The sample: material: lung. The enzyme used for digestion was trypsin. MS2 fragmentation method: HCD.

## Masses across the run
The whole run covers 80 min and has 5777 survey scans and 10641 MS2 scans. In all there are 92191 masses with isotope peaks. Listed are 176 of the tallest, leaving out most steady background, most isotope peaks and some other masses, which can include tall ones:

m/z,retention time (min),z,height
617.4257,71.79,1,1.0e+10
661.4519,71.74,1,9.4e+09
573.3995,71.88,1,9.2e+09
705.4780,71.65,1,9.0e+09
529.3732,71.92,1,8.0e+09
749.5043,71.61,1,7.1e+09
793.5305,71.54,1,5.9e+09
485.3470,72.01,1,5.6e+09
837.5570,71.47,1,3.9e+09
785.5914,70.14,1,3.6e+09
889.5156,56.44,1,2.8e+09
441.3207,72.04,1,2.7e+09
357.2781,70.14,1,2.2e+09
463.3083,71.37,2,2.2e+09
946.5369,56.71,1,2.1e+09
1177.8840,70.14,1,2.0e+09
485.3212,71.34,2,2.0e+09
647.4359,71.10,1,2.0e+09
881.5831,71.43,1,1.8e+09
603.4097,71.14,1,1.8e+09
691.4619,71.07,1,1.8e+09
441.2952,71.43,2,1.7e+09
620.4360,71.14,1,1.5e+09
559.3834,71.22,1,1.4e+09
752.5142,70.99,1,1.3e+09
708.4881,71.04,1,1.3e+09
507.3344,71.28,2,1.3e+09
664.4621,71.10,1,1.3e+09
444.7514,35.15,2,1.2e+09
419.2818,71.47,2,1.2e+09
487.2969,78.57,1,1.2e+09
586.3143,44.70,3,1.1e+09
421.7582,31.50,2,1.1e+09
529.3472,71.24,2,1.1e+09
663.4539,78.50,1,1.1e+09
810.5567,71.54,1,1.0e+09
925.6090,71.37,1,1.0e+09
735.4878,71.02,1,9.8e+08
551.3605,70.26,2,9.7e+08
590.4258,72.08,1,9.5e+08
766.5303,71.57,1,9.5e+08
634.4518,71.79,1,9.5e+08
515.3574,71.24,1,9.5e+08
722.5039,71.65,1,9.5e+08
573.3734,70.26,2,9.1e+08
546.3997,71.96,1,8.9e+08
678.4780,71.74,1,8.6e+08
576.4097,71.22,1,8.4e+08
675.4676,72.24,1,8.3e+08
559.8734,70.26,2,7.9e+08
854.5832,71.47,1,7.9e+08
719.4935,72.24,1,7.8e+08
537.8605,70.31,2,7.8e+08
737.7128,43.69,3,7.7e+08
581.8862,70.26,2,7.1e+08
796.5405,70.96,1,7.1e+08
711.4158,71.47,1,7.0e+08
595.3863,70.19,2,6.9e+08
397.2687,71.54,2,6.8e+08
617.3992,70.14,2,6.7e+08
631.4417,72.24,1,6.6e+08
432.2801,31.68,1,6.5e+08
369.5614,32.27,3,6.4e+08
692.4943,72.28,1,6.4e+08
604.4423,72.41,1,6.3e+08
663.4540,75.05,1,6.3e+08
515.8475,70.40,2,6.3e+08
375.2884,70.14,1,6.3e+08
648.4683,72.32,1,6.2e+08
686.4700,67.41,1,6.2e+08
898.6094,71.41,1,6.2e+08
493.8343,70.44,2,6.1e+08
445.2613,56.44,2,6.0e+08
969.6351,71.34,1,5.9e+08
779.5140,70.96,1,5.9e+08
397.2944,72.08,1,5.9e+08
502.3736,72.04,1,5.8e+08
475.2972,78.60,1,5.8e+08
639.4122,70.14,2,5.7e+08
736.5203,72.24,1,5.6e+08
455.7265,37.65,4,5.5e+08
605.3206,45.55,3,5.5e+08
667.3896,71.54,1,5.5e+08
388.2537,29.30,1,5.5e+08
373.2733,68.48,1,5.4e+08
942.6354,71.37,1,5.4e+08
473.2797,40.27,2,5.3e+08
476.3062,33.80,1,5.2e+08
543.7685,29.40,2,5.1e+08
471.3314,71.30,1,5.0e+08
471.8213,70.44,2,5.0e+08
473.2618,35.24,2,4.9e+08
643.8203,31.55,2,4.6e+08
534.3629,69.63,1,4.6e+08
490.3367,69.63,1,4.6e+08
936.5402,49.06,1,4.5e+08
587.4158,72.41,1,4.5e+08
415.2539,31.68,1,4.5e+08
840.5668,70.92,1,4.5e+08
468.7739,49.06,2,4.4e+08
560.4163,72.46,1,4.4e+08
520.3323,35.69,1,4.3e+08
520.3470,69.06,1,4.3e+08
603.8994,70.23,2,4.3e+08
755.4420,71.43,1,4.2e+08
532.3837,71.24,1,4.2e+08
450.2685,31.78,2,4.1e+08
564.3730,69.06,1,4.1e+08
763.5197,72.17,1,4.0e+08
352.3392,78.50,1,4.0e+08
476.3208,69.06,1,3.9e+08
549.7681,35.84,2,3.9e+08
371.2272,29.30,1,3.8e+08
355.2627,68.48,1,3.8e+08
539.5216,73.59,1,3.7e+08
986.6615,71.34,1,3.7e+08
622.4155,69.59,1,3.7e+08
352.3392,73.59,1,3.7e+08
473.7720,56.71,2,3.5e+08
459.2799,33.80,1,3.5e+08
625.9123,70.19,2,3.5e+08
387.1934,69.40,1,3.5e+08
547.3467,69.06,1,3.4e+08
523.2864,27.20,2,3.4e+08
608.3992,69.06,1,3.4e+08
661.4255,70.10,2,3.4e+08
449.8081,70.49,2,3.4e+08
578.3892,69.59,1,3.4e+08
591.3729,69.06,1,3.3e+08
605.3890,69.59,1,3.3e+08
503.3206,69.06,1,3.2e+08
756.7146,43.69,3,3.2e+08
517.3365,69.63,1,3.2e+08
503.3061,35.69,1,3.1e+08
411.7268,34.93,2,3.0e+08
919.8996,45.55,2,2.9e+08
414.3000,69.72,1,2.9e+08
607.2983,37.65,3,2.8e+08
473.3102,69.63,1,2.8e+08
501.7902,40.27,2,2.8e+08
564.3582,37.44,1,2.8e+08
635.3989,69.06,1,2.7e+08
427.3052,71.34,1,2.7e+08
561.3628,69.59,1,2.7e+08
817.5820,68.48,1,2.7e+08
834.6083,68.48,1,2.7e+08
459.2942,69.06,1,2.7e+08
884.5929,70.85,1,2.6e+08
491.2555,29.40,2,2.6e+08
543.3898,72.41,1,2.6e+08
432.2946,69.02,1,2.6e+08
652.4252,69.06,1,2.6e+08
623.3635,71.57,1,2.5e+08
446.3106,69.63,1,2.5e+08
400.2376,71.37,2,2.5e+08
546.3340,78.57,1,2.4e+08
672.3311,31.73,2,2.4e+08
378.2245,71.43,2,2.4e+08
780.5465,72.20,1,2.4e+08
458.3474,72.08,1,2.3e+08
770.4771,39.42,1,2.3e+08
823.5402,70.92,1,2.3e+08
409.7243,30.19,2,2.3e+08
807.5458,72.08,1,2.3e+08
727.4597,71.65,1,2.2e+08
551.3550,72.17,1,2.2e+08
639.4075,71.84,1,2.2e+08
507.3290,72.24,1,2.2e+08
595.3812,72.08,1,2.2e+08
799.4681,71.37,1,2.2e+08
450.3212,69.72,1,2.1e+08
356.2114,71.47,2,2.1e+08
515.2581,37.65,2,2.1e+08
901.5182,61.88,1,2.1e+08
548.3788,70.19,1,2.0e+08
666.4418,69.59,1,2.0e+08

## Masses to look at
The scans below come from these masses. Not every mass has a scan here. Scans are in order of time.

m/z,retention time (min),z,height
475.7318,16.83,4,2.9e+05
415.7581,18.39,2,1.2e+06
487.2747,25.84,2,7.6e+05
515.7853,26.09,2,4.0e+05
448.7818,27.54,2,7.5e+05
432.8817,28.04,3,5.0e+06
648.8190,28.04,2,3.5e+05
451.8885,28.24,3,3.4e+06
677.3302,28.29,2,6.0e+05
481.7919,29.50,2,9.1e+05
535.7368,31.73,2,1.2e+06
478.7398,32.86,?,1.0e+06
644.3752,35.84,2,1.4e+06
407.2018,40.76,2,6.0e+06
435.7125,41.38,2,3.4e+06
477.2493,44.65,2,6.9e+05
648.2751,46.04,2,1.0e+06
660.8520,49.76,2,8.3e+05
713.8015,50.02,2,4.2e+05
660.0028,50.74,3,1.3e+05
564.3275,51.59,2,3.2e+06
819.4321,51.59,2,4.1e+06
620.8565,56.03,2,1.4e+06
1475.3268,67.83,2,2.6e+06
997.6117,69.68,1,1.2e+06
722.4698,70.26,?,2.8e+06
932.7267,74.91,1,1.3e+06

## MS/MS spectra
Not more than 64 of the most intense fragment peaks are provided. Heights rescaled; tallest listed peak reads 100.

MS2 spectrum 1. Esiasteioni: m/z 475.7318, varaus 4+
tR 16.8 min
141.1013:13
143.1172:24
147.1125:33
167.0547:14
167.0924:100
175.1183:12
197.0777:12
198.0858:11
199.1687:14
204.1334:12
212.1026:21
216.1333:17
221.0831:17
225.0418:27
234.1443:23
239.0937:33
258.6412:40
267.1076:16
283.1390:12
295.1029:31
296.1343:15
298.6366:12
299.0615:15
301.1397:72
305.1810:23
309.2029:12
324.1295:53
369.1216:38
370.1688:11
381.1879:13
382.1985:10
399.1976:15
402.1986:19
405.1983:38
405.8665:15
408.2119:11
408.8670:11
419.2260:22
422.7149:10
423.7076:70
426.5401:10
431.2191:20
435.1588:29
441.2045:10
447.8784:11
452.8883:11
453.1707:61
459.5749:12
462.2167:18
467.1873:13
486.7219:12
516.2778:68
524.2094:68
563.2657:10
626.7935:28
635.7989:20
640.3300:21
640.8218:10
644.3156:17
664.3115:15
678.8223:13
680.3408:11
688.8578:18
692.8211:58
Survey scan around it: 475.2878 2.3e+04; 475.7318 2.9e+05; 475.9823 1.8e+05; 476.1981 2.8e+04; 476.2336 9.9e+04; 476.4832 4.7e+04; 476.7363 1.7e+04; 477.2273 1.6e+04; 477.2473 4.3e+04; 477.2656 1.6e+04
Explained peaks: y1 (147.1125), y2 (234.1443), y3 (305.1810), y4 (419.2260), y5 (516.2778), y5^2 (258.6412), y11^3 (408.2119), y12^2 (640.3300), y13^2 (688.8578), y13^3 (459.5749), b2 (324.1295), b3 (453.1707), b4 (524.2094), b11^2 (635.7989), b12^2 (692.8211), b12^3 (462.2167), y2-H2O (216.1333), y4-NH3 (402.1986), y13-NH3^2 (680.3408), b3-H2O (435.1588), b11-H2O^2 (626.7935), a1 (167.0924), a2 (296.1343), int(NP) (212.1026), int(PNA) (283.1390), int(PNAS) (370.1688)
Rank 1: H[Carbamidomethyl]EEAPGHRPTTNPNASK
Est. probability: 35%
Could also be: [Carbamidomethyl]-HEEAPGHRPTTNPNASK, probability 35%

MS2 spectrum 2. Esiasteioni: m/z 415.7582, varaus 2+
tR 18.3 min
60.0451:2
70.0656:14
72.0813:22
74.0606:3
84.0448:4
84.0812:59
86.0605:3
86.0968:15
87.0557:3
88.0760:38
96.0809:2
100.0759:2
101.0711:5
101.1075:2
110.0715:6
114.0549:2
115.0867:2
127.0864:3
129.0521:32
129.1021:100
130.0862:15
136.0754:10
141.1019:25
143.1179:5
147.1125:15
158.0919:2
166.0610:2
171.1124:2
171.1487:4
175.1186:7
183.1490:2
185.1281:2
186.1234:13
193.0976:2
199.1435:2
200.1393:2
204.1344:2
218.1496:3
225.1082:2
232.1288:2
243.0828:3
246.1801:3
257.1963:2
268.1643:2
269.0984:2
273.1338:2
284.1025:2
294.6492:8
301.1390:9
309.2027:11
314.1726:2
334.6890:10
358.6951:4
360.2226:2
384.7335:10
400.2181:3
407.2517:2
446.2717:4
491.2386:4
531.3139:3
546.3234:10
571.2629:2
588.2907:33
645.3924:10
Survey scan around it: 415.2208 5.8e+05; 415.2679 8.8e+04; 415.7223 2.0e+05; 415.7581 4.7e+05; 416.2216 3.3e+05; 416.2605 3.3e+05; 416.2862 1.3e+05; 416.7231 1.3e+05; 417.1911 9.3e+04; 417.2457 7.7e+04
Explained peaks: y1 (147.1125), y2 (246.1801), y3 (360.2226), y5 (546.3234), y6 (645.3924), b1 (186.1234), y1-H2O (129.1021), y1-NH3 (130.0862), b2-NH3 (268.1643), a2 (257.1963), imm. S (60.0451), imm. V (72.0813), imm. K-NH3 (84.0812), imm. N (87.0557), imm. K (101.1075)
Rank 1: [Carbamidomethyl]-KVSVNVK
Est. probability: 85%

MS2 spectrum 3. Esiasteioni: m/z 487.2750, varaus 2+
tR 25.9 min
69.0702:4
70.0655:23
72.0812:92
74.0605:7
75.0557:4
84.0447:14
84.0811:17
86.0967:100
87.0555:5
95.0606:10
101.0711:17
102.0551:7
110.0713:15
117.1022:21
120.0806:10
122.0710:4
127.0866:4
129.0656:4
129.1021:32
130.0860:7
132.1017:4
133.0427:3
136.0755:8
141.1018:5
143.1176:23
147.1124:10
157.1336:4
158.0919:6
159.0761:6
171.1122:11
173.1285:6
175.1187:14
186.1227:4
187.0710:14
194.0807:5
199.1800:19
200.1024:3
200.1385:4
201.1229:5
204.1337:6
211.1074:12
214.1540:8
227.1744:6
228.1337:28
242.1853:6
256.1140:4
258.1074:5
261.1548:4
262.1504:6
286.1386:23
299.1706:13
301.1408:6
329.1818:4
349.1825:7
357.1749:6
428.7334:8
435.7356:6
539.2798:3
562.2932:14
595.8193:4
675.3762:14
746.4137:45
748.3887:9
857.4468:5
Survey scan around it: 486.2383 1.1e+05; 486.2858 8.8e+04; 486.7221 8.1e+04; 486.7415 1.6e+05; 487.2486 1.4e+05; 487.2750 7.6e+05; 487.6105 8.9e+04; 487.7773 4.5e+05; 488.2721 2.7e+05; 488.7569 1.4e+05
Explained peaks: y1 (175.1187), y2 (262.1504), y3 (349.1825), y5 (562.2932), y6 (675.3762), y7 (746.4137), b2 (228.1337), b3 (299.1706), y1-NH3 (158.0919), y8-NH3 (857.4468), y8-H2O^2 (428.7334), b2-NH3 (211.1074), a2 (200.1385), int(QA) (200.1024), imm. V (72.0812), imm. Q-NH3 (84.0447), imm. L/I (86.0967), imm. N (87.0555), imm. Q (101.0711)
Rank 1: VQAINVSSR
Est. probability: 99%

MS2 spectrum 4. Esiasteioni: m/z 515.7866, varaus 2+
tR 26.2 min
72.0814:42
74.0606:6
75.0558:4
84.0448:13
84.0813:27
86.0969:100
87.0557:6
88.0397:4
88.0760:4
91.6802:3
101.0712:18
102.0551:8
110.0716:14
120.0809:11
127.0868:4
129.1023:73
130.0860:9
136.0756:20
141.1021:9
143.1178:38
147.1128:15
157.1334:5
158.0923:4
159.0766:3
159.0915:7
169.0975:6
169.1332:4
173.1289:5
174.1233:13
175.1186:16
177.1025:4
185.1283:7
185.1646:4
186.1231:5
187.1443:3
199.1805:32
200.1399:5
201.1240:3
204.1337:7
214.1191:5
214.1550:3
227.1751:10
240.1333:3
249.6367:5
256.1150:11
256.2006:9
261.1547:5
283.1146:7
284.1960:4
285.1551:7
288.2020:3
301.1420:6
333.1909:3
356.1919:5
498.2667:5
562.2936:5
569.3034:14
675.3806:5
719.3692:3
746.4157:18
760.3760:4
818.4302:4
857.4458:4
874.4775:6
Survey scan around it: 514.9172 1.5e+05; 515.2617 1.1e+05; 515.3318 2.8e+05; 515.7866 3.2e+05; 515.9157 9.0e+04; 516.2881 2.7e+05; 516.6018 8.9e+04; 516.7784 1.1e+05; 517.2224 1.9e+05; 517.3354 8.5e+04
Relative to scan 3, this peptide measures about 57.02 Da heavier. Shared peaks include scan 3's y1, y5, y6 and y7. Shifted by that mass: scan 3's b2 to 285.1551, b3 to 356.1919.
Explained peaks: y1 (175.1186), y5 (562.2936), y6 (675.3806), y7 (746.4157), y8 (874.4775), b2 (285.1551), b3 (356.1919), y1-NH3 (158.0923), y8-NH3 (857.4458), a1 (129.1023), imm. V (72.0814), imm. Q-NH3 (84.0448), imm. L/I (86.0969), imm. N (87.0557), imm. Q (101.0712)
Rank 1: [Carbamidomethyl]-VQAINVSSR
Est. probability: 70%

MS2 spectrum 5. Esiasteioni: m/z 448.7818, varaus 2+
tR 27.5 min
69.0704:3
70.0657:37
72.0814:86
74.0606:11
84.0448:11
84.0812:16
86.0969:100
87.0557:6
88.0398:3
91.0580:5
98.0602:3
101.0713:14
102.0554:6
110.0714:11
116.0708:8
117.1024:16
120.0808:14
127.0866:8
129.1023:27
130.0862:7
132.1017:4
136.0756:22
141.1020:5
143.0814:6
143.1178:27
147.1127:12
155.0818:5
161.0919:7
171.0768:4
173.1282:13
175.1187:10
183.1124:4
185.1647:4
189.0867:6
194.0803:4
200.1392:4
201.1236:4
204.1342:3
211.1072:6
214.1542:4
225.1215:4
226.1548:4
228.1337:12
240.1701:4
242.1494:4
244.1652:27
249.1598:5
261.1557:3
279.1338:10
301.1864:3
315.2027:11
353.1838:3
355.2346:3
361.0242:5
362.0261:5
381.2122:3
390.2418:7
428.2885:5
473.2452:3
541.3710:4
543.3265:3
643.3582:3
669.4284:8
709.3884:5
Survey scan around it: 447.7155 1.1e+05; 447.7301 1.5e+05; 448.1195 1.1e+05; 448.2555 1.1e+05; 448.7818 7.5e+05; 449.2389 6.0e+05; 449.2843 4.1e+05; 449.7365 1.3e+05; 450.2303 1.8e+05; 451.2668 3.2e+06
Explained peaks: y1 (147.1127), y2 (244.1652), y3 (315.2027), y4 (428.2885), y5 (541.3710), y6 (669.4284), b2 (228.1337), y1-H2O (129.1023), y1-NH3 (130.0862), y2-H2O (226.1548), b2-NH3 (211.1072), a2 (200.1392), int(QI-CO) (214.1542), int(QI) (242.1494), int(QIL) (355.2346), imm. P (70.0657), imm. V (72.0814), imm. Q-NH3 (84.0448), imm. K-NH3 (84.0812), imm. L/I (86.0969), imm. Q (101.0713)
Rank 1: VQQILAPK
Est. probability: 99%

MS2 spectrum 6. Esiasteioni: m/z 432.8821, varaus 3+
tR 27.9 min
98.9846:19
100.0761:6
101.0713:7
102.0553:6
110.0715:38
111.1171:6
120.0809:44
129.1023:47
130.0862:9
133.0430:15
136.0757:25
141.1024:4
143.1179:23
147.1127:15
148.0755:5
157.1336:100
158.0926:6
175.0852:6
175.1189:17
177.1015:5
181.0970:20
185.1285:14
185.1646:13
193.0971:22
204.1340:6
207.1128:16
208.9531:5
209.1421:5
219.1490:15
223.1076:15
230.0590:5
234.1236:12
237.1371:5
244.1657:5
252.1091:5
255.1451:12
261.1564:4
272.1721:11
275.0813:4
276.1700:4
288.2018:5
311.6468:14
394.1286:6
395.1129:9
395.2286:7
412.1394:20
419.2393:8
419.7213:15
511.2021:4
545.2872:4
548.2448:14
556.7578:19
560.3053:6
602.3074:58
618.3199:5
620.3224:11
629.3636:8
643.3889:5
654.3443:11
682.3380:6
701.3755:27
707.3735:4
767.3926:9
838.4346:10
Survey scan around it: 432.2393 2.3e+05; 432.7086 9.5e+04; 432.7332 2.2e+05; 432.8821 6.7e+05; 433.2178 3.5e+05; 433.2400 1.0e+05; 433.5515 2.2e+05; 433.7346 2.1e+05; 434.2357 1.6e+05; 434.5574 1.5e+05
Explained peaks: y1 (175.1189), y2 (272.1721), y4 (545.2872), y5 (602.3074), y6 (701.3755), y7 (838.4346), y7^2 (419.7213), y9^2 (556.7578), b2 (185.1285), y1-NH3 (158.0926), y2-NH3 (255.1451), y9-NH3^2 (548.2448), a2 (157.1336), int(C[Carbamidomethyl]NH) (412.1394), imm. H (110.0715), imm. C(cam) (133.0430)
Rank 1: AIC[Carbamidomethyl]NHVGLC[Carbamidomethyl]PR
Est. probability: 99%

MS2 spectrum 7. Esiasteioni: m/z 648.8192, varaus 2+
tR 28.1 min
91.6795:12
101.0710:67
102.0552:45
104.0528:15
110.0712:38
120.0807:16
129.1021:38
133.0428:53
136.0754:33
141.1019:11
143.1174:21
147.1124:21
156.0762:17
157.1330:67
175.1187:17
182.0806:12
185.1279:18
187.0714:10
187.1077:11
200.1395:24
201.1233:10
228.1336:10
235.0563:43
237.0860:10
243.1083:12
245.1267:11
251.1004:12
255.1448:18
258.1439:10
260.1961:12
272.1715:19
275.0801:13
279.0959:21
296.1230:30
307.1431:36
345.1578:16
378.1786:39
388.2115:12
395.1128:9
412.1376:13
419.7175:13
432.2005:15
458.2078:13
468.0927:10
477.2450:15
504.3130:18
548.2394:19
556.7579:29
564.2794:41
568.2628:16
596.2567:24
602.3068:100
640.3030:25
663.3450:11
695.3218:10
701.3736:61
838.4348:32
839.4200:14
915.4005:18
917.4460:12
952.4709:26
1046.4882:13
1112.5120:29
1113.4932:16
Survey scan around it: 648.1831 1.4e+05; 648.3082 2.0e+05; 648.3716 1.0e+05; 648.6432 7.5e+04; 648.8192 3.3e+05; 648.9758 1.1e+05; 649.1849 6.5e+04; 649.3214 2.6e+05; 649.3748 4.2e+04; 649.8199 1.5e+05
The same neutral mass as scan 6, at another charge and at about the same time. The peaks in common include that scan's b2, y1, y2, y5, y6, y7, y7^2 and y9^2.
Explained peaks: y1 (175.1187), y2 (272.1715), y3 (432.2005), y5 (602.3068), y6 (701.3736), y7 (838.4348), y7^2 (419.7175), y8 (952.4709), y9 (1112.5120), y9^2 (556.7579), b2 (185.1279), b3 (345.1578), b5 (596.2567), b6 (695.3218), y2-NH3 (255.1448), y9-NH3^2 (548.2394), a2 (157.1330), a5 (568.2628), parent-NH3^2 (640.3030), int(C[Carbamidomethyl]NH) (412.1376), imm. H (110.0712), imm. C(cam) (133.0428)
Rank 1: AIC[Carbamidomethyl]NHVGLC[Carbamidomethyl]PR
Est. probability: 99%

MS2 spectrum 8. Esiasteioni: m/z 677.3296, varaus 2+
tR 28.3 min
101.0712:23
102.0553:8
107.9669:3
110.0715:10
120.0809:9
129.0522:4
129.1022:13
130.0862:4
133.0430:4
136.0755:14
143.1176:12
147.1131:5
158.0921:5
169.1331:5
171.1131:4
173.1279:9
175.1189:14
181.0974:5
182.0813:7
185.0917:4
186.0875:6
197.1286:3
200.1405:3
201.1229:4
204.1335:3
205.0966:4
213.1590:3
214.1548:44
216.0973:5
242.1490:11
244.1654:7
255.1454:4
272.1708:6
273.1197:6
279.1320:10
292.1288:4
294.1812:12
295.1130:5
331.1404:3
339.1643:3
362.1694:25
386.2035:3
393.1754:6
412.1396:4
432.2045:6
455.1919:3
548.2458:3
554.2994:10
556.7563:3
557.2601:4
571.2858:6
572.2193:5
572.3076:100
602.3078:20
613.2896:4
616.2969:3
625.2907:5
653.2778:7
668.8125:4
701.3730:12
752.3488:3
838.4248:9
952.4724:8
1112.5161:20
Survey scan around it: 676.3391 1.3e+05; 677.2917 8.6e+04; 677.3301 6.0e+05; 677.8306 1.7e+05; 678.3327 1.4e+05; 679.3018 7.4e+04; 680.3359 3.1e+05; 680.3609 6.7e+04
Compared with scan 6, the neutral mass is about 57.02 Da heavier. Shared peaks include scan 6's y1, y2, y5, y6, y7 and y9^2. Moved by the same mass: that scan's b2 to 242.1490.
Explained peaks: y1 (175.1189), y2 (272.1708), y3 (432.2045), y5 (602.3078), y6 (701.3730), y7 (838.4248), y8 (952.4724), y9 (1112.5161), y9^2 (556.7563), y10^2 (613.2896), b2 (242.1490), b5 (653.2778), b6 (752.3488), y1-NH3 (158.0921), y2-NH3 (255.1454), y9-NH3^2 (548.2458), a1 (101.0712), a2 (214.1548), parent-NH3^2 (668.8125), int(GLC[Carbamidomethyl]) (331.1404), int(C[Carbamidomethyl]NH) (412.1396), imm. H (110.0715), imm. C(cam) (133.0430), y9^2+i (557.2601)
Rank 1: [Carbamidomethyl]-AIC[Carbamidomethyl]NHVGLC[Carbamidomethyl]PR
Est. probability: 85%

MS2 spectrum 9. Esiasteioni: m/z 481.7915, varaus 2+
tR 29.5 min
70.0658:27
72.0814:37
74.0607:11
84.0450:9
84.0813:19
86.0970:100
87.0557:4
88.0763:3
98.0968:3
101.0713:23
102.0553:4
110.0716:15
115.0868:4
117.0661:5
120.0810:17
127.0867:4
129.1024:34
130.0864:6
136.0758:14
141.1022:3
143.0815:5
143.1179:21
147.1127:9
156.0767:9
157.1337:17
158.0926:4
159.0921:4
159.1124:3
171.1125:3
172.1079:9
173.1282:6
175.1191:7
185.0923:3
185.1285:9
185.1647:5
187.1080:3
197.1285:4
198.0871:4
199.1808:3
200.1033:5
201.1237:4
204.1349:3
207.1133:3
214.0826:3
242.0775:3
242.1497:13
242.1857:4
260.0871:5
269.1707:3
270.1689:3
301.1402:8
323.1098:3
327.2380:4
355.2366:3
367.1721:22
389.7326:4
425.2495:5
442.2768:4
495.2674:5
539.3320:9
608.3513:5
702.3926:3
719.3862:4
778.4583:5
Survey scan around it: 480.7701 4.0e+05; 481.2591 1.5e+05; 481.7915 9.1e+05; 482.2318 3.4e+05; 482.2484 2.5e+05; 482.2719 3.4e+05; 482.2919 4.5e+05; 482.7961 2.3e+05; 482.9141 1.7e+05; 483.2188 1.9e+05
Explained peaks: y1 (156.0767), y4 (367.1721), y5 (495.2674), y6 (608.3513), y8 (778.4583), y8^2 (389.7326), y9^2 (425.2495), b2 (185.1285), b3 (242.1497), b4 (355.2366), a2 (157.1337), a4 (327.2380), imm. P (70.0658), imm. K-NH3 (84.0813), imm. L/I (86.0970), imm. H (110.0716)
Rank 1: LAGLLKPGGH
Est. probability: 99%

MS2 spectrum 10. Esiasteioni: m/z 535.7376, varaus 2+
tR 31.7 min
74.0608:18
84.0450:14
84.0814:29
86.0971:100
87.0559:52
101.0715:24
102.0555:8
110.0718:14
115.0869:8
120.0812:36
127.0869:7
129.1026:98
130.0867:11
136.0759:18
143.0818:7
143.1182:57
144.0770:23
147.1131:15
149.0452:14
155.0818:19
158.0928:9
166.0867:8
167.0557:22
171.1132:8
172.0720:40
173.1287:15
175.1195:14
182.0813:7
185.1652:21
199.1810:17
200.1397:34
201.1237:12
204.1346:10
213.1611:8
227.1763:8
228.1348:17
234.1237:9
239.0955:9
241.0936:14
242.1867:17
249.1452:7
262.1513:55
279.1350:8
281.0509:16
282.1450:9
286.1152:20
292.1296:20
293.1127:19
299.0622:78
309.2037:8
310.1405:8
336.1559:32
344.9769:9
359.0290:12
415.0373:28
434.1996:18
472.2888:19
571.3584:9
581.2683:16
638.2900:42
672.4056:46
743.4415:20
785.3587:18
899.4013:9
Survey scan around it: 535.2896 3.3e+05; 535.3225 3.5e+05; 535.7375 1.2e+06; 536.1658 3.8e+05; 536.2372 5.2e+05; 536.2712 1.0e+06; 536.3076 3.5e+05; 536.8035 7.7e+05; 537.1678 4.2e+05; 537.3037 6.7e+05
Explained peaks: y1 (175.1195), y2 (262.1513), y4 (434.1996), y5 (581.2683), y6 (638.2900), y7 (785.3587), y8 (899.4013), b2 (172.0720), b3 (286.1152), y1-NH3 (158.0928), a1 (87.0559), a2 (144.0770), imm. F (120.0812)
Rank 1: [Carbamidomethyl]-GGNFGFGDSR
Est. probability: 70%

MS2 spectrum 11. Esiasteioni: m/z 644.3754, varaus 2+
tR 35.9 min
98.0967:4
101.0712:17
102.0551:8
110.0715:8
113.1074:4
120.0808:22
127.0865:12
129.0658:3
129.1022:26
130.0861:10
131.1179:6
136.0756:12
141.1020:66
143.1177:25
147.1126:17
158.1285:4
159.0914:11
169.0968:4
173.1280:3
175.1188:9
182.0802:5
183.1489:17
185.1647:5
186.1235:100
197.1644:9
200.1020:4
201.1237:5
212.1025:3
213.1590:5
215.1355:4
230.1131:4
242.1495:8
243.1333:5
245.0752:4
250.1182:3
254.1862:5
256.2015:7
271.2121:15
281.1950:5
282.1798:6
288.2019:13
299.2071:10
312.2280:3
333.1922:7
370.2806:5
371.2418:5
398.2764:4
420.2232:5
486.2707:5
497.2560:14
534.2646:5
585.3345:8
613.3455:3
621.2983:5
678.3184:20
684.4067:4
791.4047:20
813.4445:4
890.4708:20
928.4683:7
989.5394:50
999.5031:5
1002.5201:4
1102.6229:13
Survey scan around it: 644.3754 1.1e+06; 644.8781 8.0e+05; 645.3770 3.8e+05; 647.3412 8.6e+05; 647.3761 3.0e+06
Explained peaks: y1 (147.1126), y2 (333.1922), y3 (420.2232), y4 (534.2646), y5 (621.2983), y6 (678.3184), y7 (791.4047), y8 (890.4708), y9 (989.5394), y10 (1102.6229), b1 (186.1235), b2 (299.2071), b3 (398.2764), y1-H2O (129.1022), y1-NH3 (130.0861), y9-H2O^2 (486.2707), b2-H2O (281.1950), b2-NH3 (282.1798), a1 (158.1285), a2 (271.2121), a3 (370.2806), int(IV-CO) (185.1647), int(IV) (213.1590), int(IVV) (312.2280), imm. W (159.0914)
Rank 1: [Carbamidomethyl]-KIVVLGSNSWK
Est. probability: 90%

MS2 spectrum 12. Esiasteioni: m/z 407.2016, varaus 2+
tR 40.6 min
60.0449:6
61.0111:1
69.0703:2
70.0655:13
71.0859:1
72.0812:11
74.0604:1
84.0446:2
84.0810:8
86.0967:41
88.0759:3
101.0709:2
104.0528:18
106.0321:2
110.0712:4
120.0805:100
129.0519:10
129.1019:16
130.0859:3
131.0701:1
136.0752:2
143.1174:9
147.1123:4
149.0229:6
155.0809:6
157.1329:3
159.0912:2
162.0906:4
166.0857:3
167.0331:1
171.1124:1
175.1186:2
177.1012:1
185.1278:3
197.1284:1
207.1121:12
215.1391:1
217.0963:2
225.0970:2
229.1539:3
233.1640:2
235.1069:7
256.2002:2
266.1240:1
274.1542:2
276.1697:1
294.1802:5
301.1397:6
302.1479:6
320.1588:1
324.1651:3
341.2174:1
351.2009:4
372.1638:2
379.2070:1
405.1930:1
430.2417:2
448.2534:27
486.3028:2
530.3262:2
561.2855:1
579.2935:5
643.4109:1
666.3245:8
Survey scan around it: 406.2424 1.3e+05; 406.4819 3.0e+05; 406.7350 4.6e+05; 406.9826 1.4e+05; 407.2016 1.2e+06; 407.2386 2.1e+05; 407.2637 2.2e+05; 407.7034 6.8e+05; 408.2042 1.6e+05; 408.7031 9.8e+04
Explained peaks: y1 (147.1123), y2 (294.1802), y3 (351.2009), y4 (448.2534), y5 (579.2935), y6 (666.3245), b2 (235.1069), y1-H2O (129.1019), y1-NH3 (130.0859), y2-H2O (276.1697), y4-H2O (430.2417), b2-H2O (217.0963), a2 (207.1121), int(PG) (155.0809), int(PGF) (302.1479), imm. S (60.0449), imm. P (70.0655), imm. K-NH3 (84.0810), imm. M (104.0528), imm. F (120.0805)
Rank 1: FSMPGFK
Est. probability: 99%

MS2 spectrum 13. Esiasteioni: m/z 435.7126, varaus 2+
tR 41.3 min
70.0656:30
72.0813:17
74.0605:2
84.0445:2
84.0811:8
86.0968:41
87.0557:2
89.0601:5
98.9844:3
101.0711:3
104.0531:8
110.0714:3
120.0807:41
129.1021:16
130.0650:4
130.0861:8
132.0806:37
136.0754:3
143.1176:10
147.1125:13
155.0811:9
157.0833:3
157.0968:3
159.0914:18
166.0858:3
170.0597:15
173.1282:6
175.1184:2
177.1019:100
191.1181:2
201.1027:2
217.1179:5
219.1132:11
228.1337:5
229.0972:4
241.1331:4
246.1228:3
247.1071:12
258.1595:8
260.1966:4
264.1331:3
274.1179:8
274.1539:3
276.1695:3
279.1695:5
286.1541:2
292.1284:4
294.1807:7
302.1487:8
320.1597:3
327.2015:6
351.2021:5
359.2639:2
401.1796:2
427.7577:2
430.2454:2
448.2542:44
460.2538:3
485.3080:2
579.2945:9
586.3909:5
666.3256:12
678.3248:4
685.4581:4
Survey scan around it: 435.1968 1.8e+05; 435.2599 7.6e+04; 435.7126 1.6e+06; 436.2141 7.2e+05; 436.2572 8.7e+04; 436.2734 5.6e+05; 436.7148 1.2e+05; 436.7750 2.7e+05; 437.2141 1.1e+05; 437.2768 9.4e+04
Against scan 12, the neutral mass is about 57.02 Da heavier. Shared peaks include scan 12's y1, y2, y3, y4, y5 and y6. Moved by the same mass: scan 12's b2 to 292.1284.
Explained peaks: y1 (147.1125), y2 (294.1807), y3 (351.2021), y4 (448.2542), y5 (579.2945), y6 (666.3256), b2 (292.1284), y1-H2O (129.1021), y1-NH3 (130.0861), y2-H2O (276.1695), y4-H2O (430.2454), b2-H2O (274.1179), a1 (177.1019), a2 (264.1331), int(PG) (155.0811), int(PGF) (302.1487), imm. P (70.0656), imm. K-NH3 (84.0811), imm. M (104.0531), imm. F (120.0807)
Rank 1: [Carbamidomethyl]-FSMPGFK
Est. probability: 90%

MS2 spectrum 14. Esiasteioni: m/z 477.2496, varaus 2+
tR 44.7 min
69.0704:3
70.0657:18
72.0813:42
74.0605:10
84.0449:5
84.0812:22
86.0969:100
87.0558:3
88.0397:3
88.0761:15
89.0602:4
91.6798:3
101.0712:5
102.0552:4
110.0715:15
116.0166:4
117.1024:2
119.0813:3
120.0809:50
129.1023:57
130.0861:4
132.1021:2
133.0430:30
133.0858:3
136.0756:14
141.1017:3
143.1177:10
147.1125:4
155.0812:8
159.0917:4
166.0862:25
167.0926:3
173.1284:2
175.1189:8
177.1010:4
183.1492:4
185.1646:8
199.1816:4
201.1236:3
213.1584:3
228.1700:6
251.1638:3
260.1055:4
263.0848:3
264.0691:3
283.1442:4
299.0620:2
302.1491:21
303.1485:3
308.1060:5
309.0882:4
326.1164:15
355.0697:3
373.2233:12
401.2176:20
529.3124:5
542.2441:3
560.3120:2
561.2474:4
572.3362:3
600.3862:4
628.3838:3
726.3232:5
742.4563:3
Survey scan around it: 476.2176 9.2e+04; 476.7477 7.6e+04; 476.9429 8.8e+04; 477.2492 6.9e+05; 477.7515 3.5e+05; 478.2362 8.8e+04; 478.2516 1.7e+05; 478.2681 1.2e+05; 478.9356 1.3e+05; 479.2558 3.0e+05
Explained peaks: y1 (166.0862), y2 (326.1164), y6 (726.3232), b2 (228.1700), b5 (529.3124), b6 (628.3838), y2-H2O (308.1060), a6 (600.3862), int(PGF) (302.1491), int(VPGF) (401.2176), int(PGFVC[Carbamidomethyl]) (561.2474), imm. P (70.0657), imm. V (72.0813), imm. K-NH3 (84.0812), imm. F (120.0809), imm. C(cam) (133.0430)
Rank 1: KVPGFVC[Carbamidomethyl]F
Est. probability: 50%

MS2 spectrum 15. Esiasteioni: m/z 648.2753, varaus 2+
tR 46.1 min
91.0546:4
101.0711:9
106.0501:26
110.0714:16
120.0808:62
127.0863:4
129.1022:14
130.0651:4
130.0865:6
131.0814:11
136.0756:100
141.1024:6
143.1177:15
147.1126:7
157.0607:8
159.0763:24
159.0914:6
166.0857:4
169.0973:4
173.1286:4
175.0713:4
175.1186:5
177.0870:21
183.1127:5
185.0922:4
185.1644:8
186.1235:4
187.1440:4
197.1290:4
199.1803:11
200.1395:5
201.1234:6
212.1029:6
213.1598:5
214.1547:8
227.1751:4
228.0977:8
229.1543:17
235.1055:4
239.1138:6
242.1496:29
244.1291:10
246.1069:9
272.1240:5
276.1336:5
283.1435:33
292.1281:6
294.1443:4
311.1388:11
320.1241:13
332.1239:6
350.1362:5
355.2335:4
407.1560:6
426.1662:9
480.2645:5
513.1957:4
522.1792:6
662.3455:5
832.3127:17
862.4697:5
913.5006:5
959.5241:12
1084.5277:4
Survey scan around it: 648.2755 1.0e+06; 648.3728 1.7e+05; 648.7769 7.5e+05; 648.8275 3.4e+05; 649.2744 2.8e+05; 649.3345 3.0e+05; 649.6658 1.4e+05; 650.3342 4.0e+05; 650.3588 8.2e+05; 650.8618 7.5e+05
Explained peaks: y1 (106.0501), y2 (177.0870), b2 (311.1388), b3 (426.1662), b4 (513.1957), b7 (832.3127), y2-H2O (159.0763), y3-H2O (246.1069), a2 (283.1435), int(SS-H2O) (157.0607), int(LS-CO) (173.1286), int(SS) (175.0713), int(LS-H2O) (183.1127), int(LS) (201.1234), int(SF) (235.1055), int(SFG) (292.1281), int(FGD) (320.1241), int(FDS-H2O) (332.1239), int(FDS) (350.1362), int(DSFG) (407.1560), imm. F (120.0808), imm. Y (136.0756)
Rank 1: YFDSFGDLSSAS
Est. probability: 99%

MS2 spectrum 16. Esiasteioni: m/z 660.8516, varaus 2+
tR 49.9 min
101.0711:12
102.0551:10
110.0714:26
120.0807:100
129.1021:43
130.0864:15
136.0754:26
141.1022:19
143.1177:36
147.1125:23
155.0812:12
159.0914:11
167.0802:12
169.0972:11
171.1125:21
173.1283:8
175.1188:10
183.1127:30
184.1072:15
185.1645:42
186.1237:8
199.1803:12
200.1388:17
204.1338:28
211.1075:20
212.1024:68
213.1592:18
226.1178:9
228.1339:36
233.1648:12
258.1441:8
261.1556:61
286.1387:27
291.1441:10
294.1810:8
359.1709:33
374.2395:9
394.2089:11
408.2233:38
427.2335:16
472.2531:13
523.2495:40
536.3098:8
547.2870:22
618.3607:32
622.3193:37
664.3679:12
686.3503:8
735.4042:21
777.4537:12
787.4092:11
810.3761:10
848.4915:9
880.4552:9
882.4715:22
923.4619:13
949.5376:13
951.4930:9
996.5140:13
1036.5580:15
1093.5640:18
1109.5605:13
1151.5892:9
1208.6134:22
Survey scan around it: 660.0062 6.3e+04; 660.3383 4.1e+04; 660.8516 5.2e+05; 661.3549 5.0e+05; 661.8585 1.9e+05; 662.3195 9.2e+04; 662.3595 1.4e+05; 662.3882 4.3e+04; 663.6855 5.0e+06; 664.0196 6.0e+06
Explained peaks: none made
Rank 1: no confident match

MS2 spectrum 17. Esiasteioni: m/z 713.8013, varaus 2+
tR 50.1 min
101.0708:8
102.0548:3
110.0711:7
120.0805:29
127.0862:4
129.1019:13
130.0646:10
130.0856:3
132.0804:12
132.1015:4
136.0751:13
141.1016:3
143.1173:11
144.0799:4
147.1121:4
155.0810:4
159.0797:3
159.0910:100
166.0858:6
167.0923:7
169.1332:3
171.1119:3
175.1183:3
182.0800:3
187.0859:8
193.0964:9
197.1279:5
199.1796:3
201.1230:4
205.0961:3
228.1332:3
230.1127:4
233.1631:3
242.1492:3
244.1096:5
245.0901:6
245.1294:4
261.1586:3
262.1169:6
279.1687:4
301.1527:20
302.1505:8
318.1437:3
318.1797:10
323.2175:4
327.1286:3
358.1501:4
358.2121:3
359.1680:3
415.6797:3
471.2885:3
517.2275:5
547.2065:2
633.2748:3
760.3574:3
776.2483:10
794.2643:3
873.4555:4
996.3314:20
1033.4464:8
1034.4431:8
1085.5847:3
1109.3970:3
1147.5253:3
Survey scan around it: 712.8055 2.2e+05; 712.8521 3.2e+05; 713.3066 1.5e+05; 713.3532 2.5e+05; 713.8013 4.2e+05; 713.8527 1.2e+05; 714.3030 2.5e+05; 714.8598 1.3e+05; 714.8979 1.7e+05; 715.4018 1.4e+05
Explained peaks: y1 (132.1015), y2 (318.1797), b2 (318.1437), b5 (547.2065), b7 (794.2643), b9 (996.3314), a1 (193.0964), int(PGGD) (327.1286), imm. Y (136.0751), imm. W (159.0910)
Rank 1: [Carbamidomethyl]-YPGGDC[Carbamidomethyl]SSDIWI
Est. probability: 50%
Could also be: [Carbamidomethyl]-YPGGDC[Carbamidomethyl]SSDIWL, probability 25%

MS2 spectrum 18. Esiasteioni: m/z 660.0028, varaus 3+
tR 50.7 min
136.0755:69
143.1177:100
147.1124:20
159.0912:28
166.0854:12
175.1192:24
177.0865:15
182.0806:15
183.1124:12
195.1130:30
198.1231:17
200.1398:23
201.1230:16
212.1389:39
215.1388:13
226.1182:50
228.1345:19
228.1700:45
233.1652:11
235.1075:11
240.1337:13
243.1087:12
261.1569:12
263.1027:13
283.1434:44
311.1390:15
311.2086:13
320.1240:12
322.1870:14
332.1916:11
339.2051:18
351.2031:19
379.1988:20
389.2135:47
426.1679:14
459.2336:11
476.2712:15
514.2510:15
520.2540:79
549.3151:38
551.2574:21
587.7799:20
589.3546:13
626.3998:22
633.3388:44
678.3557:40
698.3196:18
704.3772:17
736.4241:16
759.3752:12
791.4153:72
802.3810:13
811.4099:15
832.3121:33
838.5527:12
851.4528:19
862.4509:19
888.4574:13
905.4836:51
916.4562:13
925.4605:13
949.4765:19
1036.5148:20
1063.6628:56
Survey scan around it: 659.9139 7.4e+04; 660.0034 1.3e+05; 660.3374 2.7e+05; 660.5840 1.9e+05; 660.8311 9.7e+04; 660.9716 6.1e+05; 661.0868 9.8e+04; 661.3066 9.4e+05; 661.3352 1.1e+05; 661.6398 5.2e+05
Explained peaks: y1 (147.1124), y4 (476.2712), y5 (589.3546), y6 (736.4241), y7 (851.4528), b2 (228.1345), b4 (551.2574), b5 (698.3196), b6 (811.4099), b7 (925.4605), b15^2 (916.4562), y9-NH3 (1036.5148), a2 (200.1398)
Rank 1: LNEH[Carbamidomethyl]FLNTTDFLDTIK
Est. probability: 30%
Could also be: [Carbamidomethyl]-LNEHFLNTTDFLDTIK, probability 5%

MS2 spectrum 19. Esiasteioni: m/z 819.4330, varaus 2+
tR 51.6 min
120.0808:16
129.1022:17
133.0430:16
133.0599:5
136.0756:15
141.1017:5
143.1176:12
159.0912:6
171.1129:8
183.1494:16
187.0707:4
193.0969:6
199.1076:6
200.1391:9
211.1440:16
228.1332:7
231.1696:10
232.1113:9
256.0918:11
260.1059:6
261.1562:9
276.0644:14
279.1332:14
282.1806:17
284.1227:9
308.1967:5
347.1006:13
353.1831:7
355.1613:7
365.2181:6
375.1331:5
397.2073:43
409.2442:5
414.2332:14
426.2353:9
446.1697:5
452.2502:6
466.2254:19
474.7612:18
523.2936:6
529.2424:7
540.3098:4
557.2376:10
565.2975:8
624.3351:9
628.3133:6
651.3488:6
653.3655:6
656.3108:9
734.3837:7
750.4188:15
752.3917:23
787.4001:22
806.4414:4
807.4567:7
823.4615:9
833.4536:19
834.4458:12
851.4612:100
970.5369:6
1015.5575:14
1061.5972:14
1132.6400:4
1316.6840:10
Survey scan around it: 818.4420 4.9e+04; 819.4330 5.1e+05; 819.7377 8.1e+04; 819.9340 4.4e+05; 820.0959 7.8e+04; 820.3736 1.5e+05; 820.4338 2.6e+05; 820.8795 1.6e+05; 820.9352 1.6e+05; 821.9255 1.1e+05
Explained peaks: y2 (231.1696), y7 (787.4001), b2 (199.1076), b4 (409.2442), b7 (624.3351), b8 (752.3917), b9 (851.4612), b11 (1061.5972), b12 (1132.6400), b8-H2O (734.3837), b9-H2O (833.4536), a2 (171.1129), a9 (823.4615), int(PLA) (282.1806), int(PPL) (308.1967), int(ADC[Carbamidomethyl]) (347.1006), int(PPLG) (365.2181), int(DC[Carbamidomethyl]V) (375.1331), int(PLAD) (397.2073), int(PLGSA) (426.2353), int(ADC[Carbamidomethyl]V) (446.1697), int(PPLGS) (452.2502), int(PLADC[Carbamidomethyl]) (557.2376), int(PLADC[Carbamidomethyl]V) (656.3108), imm. C(cam) (133.0430)
Rank 1: TPPLGSAQVPLADC[Carbamidomethyl]VL
Est. probability: 99%

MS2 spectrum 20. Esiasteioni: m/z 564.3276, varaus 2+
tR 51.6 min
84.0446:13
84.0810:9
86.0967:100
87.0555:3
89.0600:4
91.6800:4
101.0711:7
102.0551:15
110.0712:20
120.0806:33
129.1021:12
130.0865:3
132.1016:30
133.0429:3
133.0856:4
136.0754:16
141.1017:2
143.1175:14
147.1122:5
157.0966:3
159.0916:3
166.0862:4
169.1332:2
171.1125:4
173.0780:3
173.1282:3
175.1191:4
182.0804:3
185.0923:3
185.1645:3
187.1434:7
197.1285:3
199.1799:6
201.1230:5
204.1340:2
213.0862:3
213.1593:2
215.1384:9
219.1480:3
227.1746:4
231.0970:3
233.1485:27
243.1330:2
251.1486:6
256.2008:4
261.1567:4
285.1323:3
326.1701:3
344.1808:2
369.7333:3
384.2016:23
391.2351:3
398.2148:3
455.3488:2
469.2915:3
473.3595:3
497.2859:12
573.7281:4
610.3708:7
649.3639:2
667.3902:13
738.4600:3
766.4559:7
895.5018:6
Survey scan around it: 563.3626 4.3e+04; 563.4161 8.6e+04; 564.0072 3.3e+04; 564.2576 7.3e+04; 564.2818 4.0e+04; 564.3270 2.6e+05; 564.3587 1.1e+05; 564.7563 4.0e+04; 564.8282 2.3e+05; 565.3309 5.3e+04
Explained peaks: y1 (132.1016), y2 (233.1485), b3 (384.2016), b4 (497.2859), b5 (610.3708), b6 (667.3902), b7 (766.4559), b8 (895.5018), y2-H2O (215.1384), y3-H2O (344.1808), a2 (219.1480), a4 (469.2915), a7 (738.4600), int(GV-CO) (129.1021), int(LG-CO) (143.1175), int(GV) (157.0966), int(LG) (171.1125), int(LL-CO) (199.1799), int(ET-H2O) (213.0862), int(LL) (227.1746), int(ET) (231.0970), int(HL) (251.1486), int(FH) (285.1323), int(FHL) (398.2148), imm. E-H2O (84.0446), imm. L/I (86.0967), imm. E (102.0551), imm. H (110.0712), imm. F (120.0806)
Rank 1: VFHLLGVETL
Est. probability: 99%

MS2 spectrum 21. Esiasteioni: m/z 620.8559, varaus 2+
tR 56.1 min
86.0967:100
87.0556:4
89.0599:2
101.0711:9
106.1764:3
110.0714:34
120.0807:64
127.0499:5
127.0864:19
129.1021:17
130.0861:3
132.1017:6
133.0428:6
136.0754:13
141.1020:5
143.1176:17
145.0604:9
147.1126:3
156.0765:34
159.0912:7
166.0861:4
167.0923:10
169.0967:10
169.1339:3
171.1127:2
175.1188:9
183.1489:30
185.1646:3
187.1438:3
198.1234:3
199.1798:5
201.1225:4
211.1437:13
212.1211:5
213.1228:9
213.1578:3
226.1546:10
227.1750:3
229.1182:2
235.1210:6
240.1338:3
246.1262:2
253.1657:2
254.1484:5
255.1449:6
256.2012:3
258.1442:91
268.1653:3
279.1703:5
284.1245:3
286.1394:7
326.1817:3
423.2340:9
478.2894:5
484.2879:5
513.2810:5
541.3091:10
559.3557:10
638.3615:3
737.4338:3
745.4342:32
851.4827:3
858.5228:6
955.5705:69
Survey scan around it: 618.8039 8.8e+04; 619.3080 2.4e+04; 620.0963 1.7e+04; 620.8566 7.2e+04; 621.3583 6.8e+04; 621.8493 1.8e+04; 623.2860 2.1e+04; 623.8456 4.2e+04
Explained peaks: y1 (175.1188), y5 (559.3557), y6 (745.4342), y7 (858.5228), y8 (955.5705), y8^2 (478.2894), b2 (286.1394), a1 (145.0604), a2 (258.1442), int(IP-CO) (183.1489), int(LI-CO) (199.1798), int(IP) (211.1437), int(LI) (227.1750), imm. L/I (86.0967), imm. W (159.0912)
Rank 1: [Carbamidomethyl]-DIPIWGTLIR
Est. probability: 50%

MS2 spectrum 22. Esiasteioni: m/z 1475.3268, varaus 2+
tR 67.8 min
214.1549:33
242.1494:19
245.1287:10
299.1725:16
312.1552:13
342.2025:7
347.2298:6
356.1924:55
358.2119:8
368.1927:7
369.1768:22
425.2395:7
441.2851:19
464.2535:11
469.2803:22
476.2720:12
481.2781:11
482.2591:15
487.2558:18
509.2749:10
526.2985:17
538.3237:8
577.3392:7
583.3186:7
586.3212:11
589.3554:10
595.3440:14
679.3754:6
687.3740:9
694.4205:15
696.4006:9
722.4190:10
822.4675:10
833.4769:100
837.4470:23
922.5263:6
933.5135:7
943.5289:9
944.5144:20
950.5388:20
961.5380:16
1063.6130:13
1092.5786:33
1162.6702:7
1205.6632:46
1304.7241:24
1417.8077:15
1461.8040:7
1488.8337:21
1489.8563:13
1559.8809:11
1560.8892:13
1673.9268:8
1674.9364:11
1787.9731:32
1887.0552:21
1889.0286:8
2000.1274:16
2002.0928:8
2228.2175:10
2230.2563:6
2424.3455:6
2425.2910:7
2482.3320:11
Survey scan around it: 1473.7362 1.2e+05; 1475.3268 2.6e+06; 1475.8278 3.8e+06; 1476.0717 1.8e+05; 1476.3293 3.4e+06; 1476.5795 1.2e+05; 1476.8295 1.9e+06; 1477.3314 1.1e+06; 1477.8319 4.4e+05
Explained peaks: y3 (347.2298), y4 (476.2720), y5 (589.3554), y7 (833.4769), y8 (961.5380), y9 (1092.5786), y10 (1205.6632), y11 (1304.7241), y12 (1417.8077), y13 (1488.8337), y14 (1559.8809), y15 (1673.9268), y16 (1787.9731), y17 (1887.0552), y18 (2000.1274), y20 (2228.2175), y22 (2424.3455), b2 (242.1494), b3 (299.1725), b4 (356.1924), b5 (469.2803), b6 (526.2985), b8 (722.4190), b9 (837.4470), b10 (950.5388), b11 (1063.6130), b12 (1162.6702), b15 (1461.8040), y8-H2O (943.5289), y8-NH3 (944.5144), a2 (214.1549), a5 (441.2851), a8 (694.4205), int(PF) (245.1287), int(PVD) (312.1552), int(DLL) (342.2025), int(PFL) (358.2119), int(GPVD) (369.1768), int(PVDL) (425.2395), int(PFLE) (487.2558), int(PVDLL) (538.3237), int(PFLEV) (586.3212), int(PFLEVT) (687.3740), y14+i (1560.8892), y15+i (1674.9364)
Rank 1: [Carbamidomethyl]-ALGGIGPVDLLVNNAALVIMQPFLEVTK
Est. probability: 75%

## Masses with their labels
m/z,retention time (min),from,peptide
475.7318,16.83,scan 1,H[Carbamidomethyl]EEAPGHRPTTNPNASK (only a guess)
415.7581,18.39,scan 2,[Carbamidomethyl]-KVSVNVK
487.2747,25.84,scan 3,VQAINVSSR
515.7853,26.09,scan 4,[Carbamidomethyl]-VQAINVSSR (uncertain)
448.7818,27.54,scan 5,VQQILAPK
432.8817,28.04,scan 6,AIC[Carbamidomethyl]NHVGLC[Carbamidomethyl]PR
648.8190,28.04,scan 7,AIC[Carbamidomethyl]NHVGLC[Carbamidomethyl]PR
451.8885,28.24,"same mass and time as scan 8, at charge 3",[Carbamidomethyl]-AIC[Carbamidomethyl]NHVGLC[Carbamidomethyl]PR
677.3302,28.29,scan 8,[Carbamidomethyl]-AIC[Carbamidomethyl]NHVGLC[Carbamidomethyl]PR
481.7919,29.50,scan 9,LAGLLKPGGH
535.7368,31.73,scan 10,[Carbamidomethyl]-GGNFGFGDSR (uncertain)
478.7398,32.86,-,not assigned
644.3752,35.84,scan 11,[Carbamidomethyl]-KIVVLGSNSWK
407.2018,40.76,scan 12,FSMPGFK
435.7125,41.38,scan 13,[Carbamidomethyl]-FSMPGFK
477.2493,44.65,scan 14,KVPGFVC[Carbamidomethyl]F (only a guess)
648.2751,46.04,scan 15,YFDSFGDLSSAS
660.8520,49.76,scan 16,not assigned
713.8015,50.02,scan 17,[Carbamidomethyl]-YPGGDC[Carbamidomethyl]SSDIWI (only a guess)
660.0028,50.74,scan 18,LNEH[Carbamidomethyl]FLNTTDFLDTIK (only a guess)
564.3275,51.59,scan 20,VFHLLGVETL
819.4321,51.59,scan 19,TPPLGSAQVPLADC[Carbamidomethyl]VL
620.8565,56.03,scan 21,[Carbamidomethyl]-DIPIWGTLIR (uncertain)
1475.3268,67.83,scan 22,[Carbamidomethyl]-ALGGIGPVDLLVNNAALVIMQPFLEVTK (uncertain)
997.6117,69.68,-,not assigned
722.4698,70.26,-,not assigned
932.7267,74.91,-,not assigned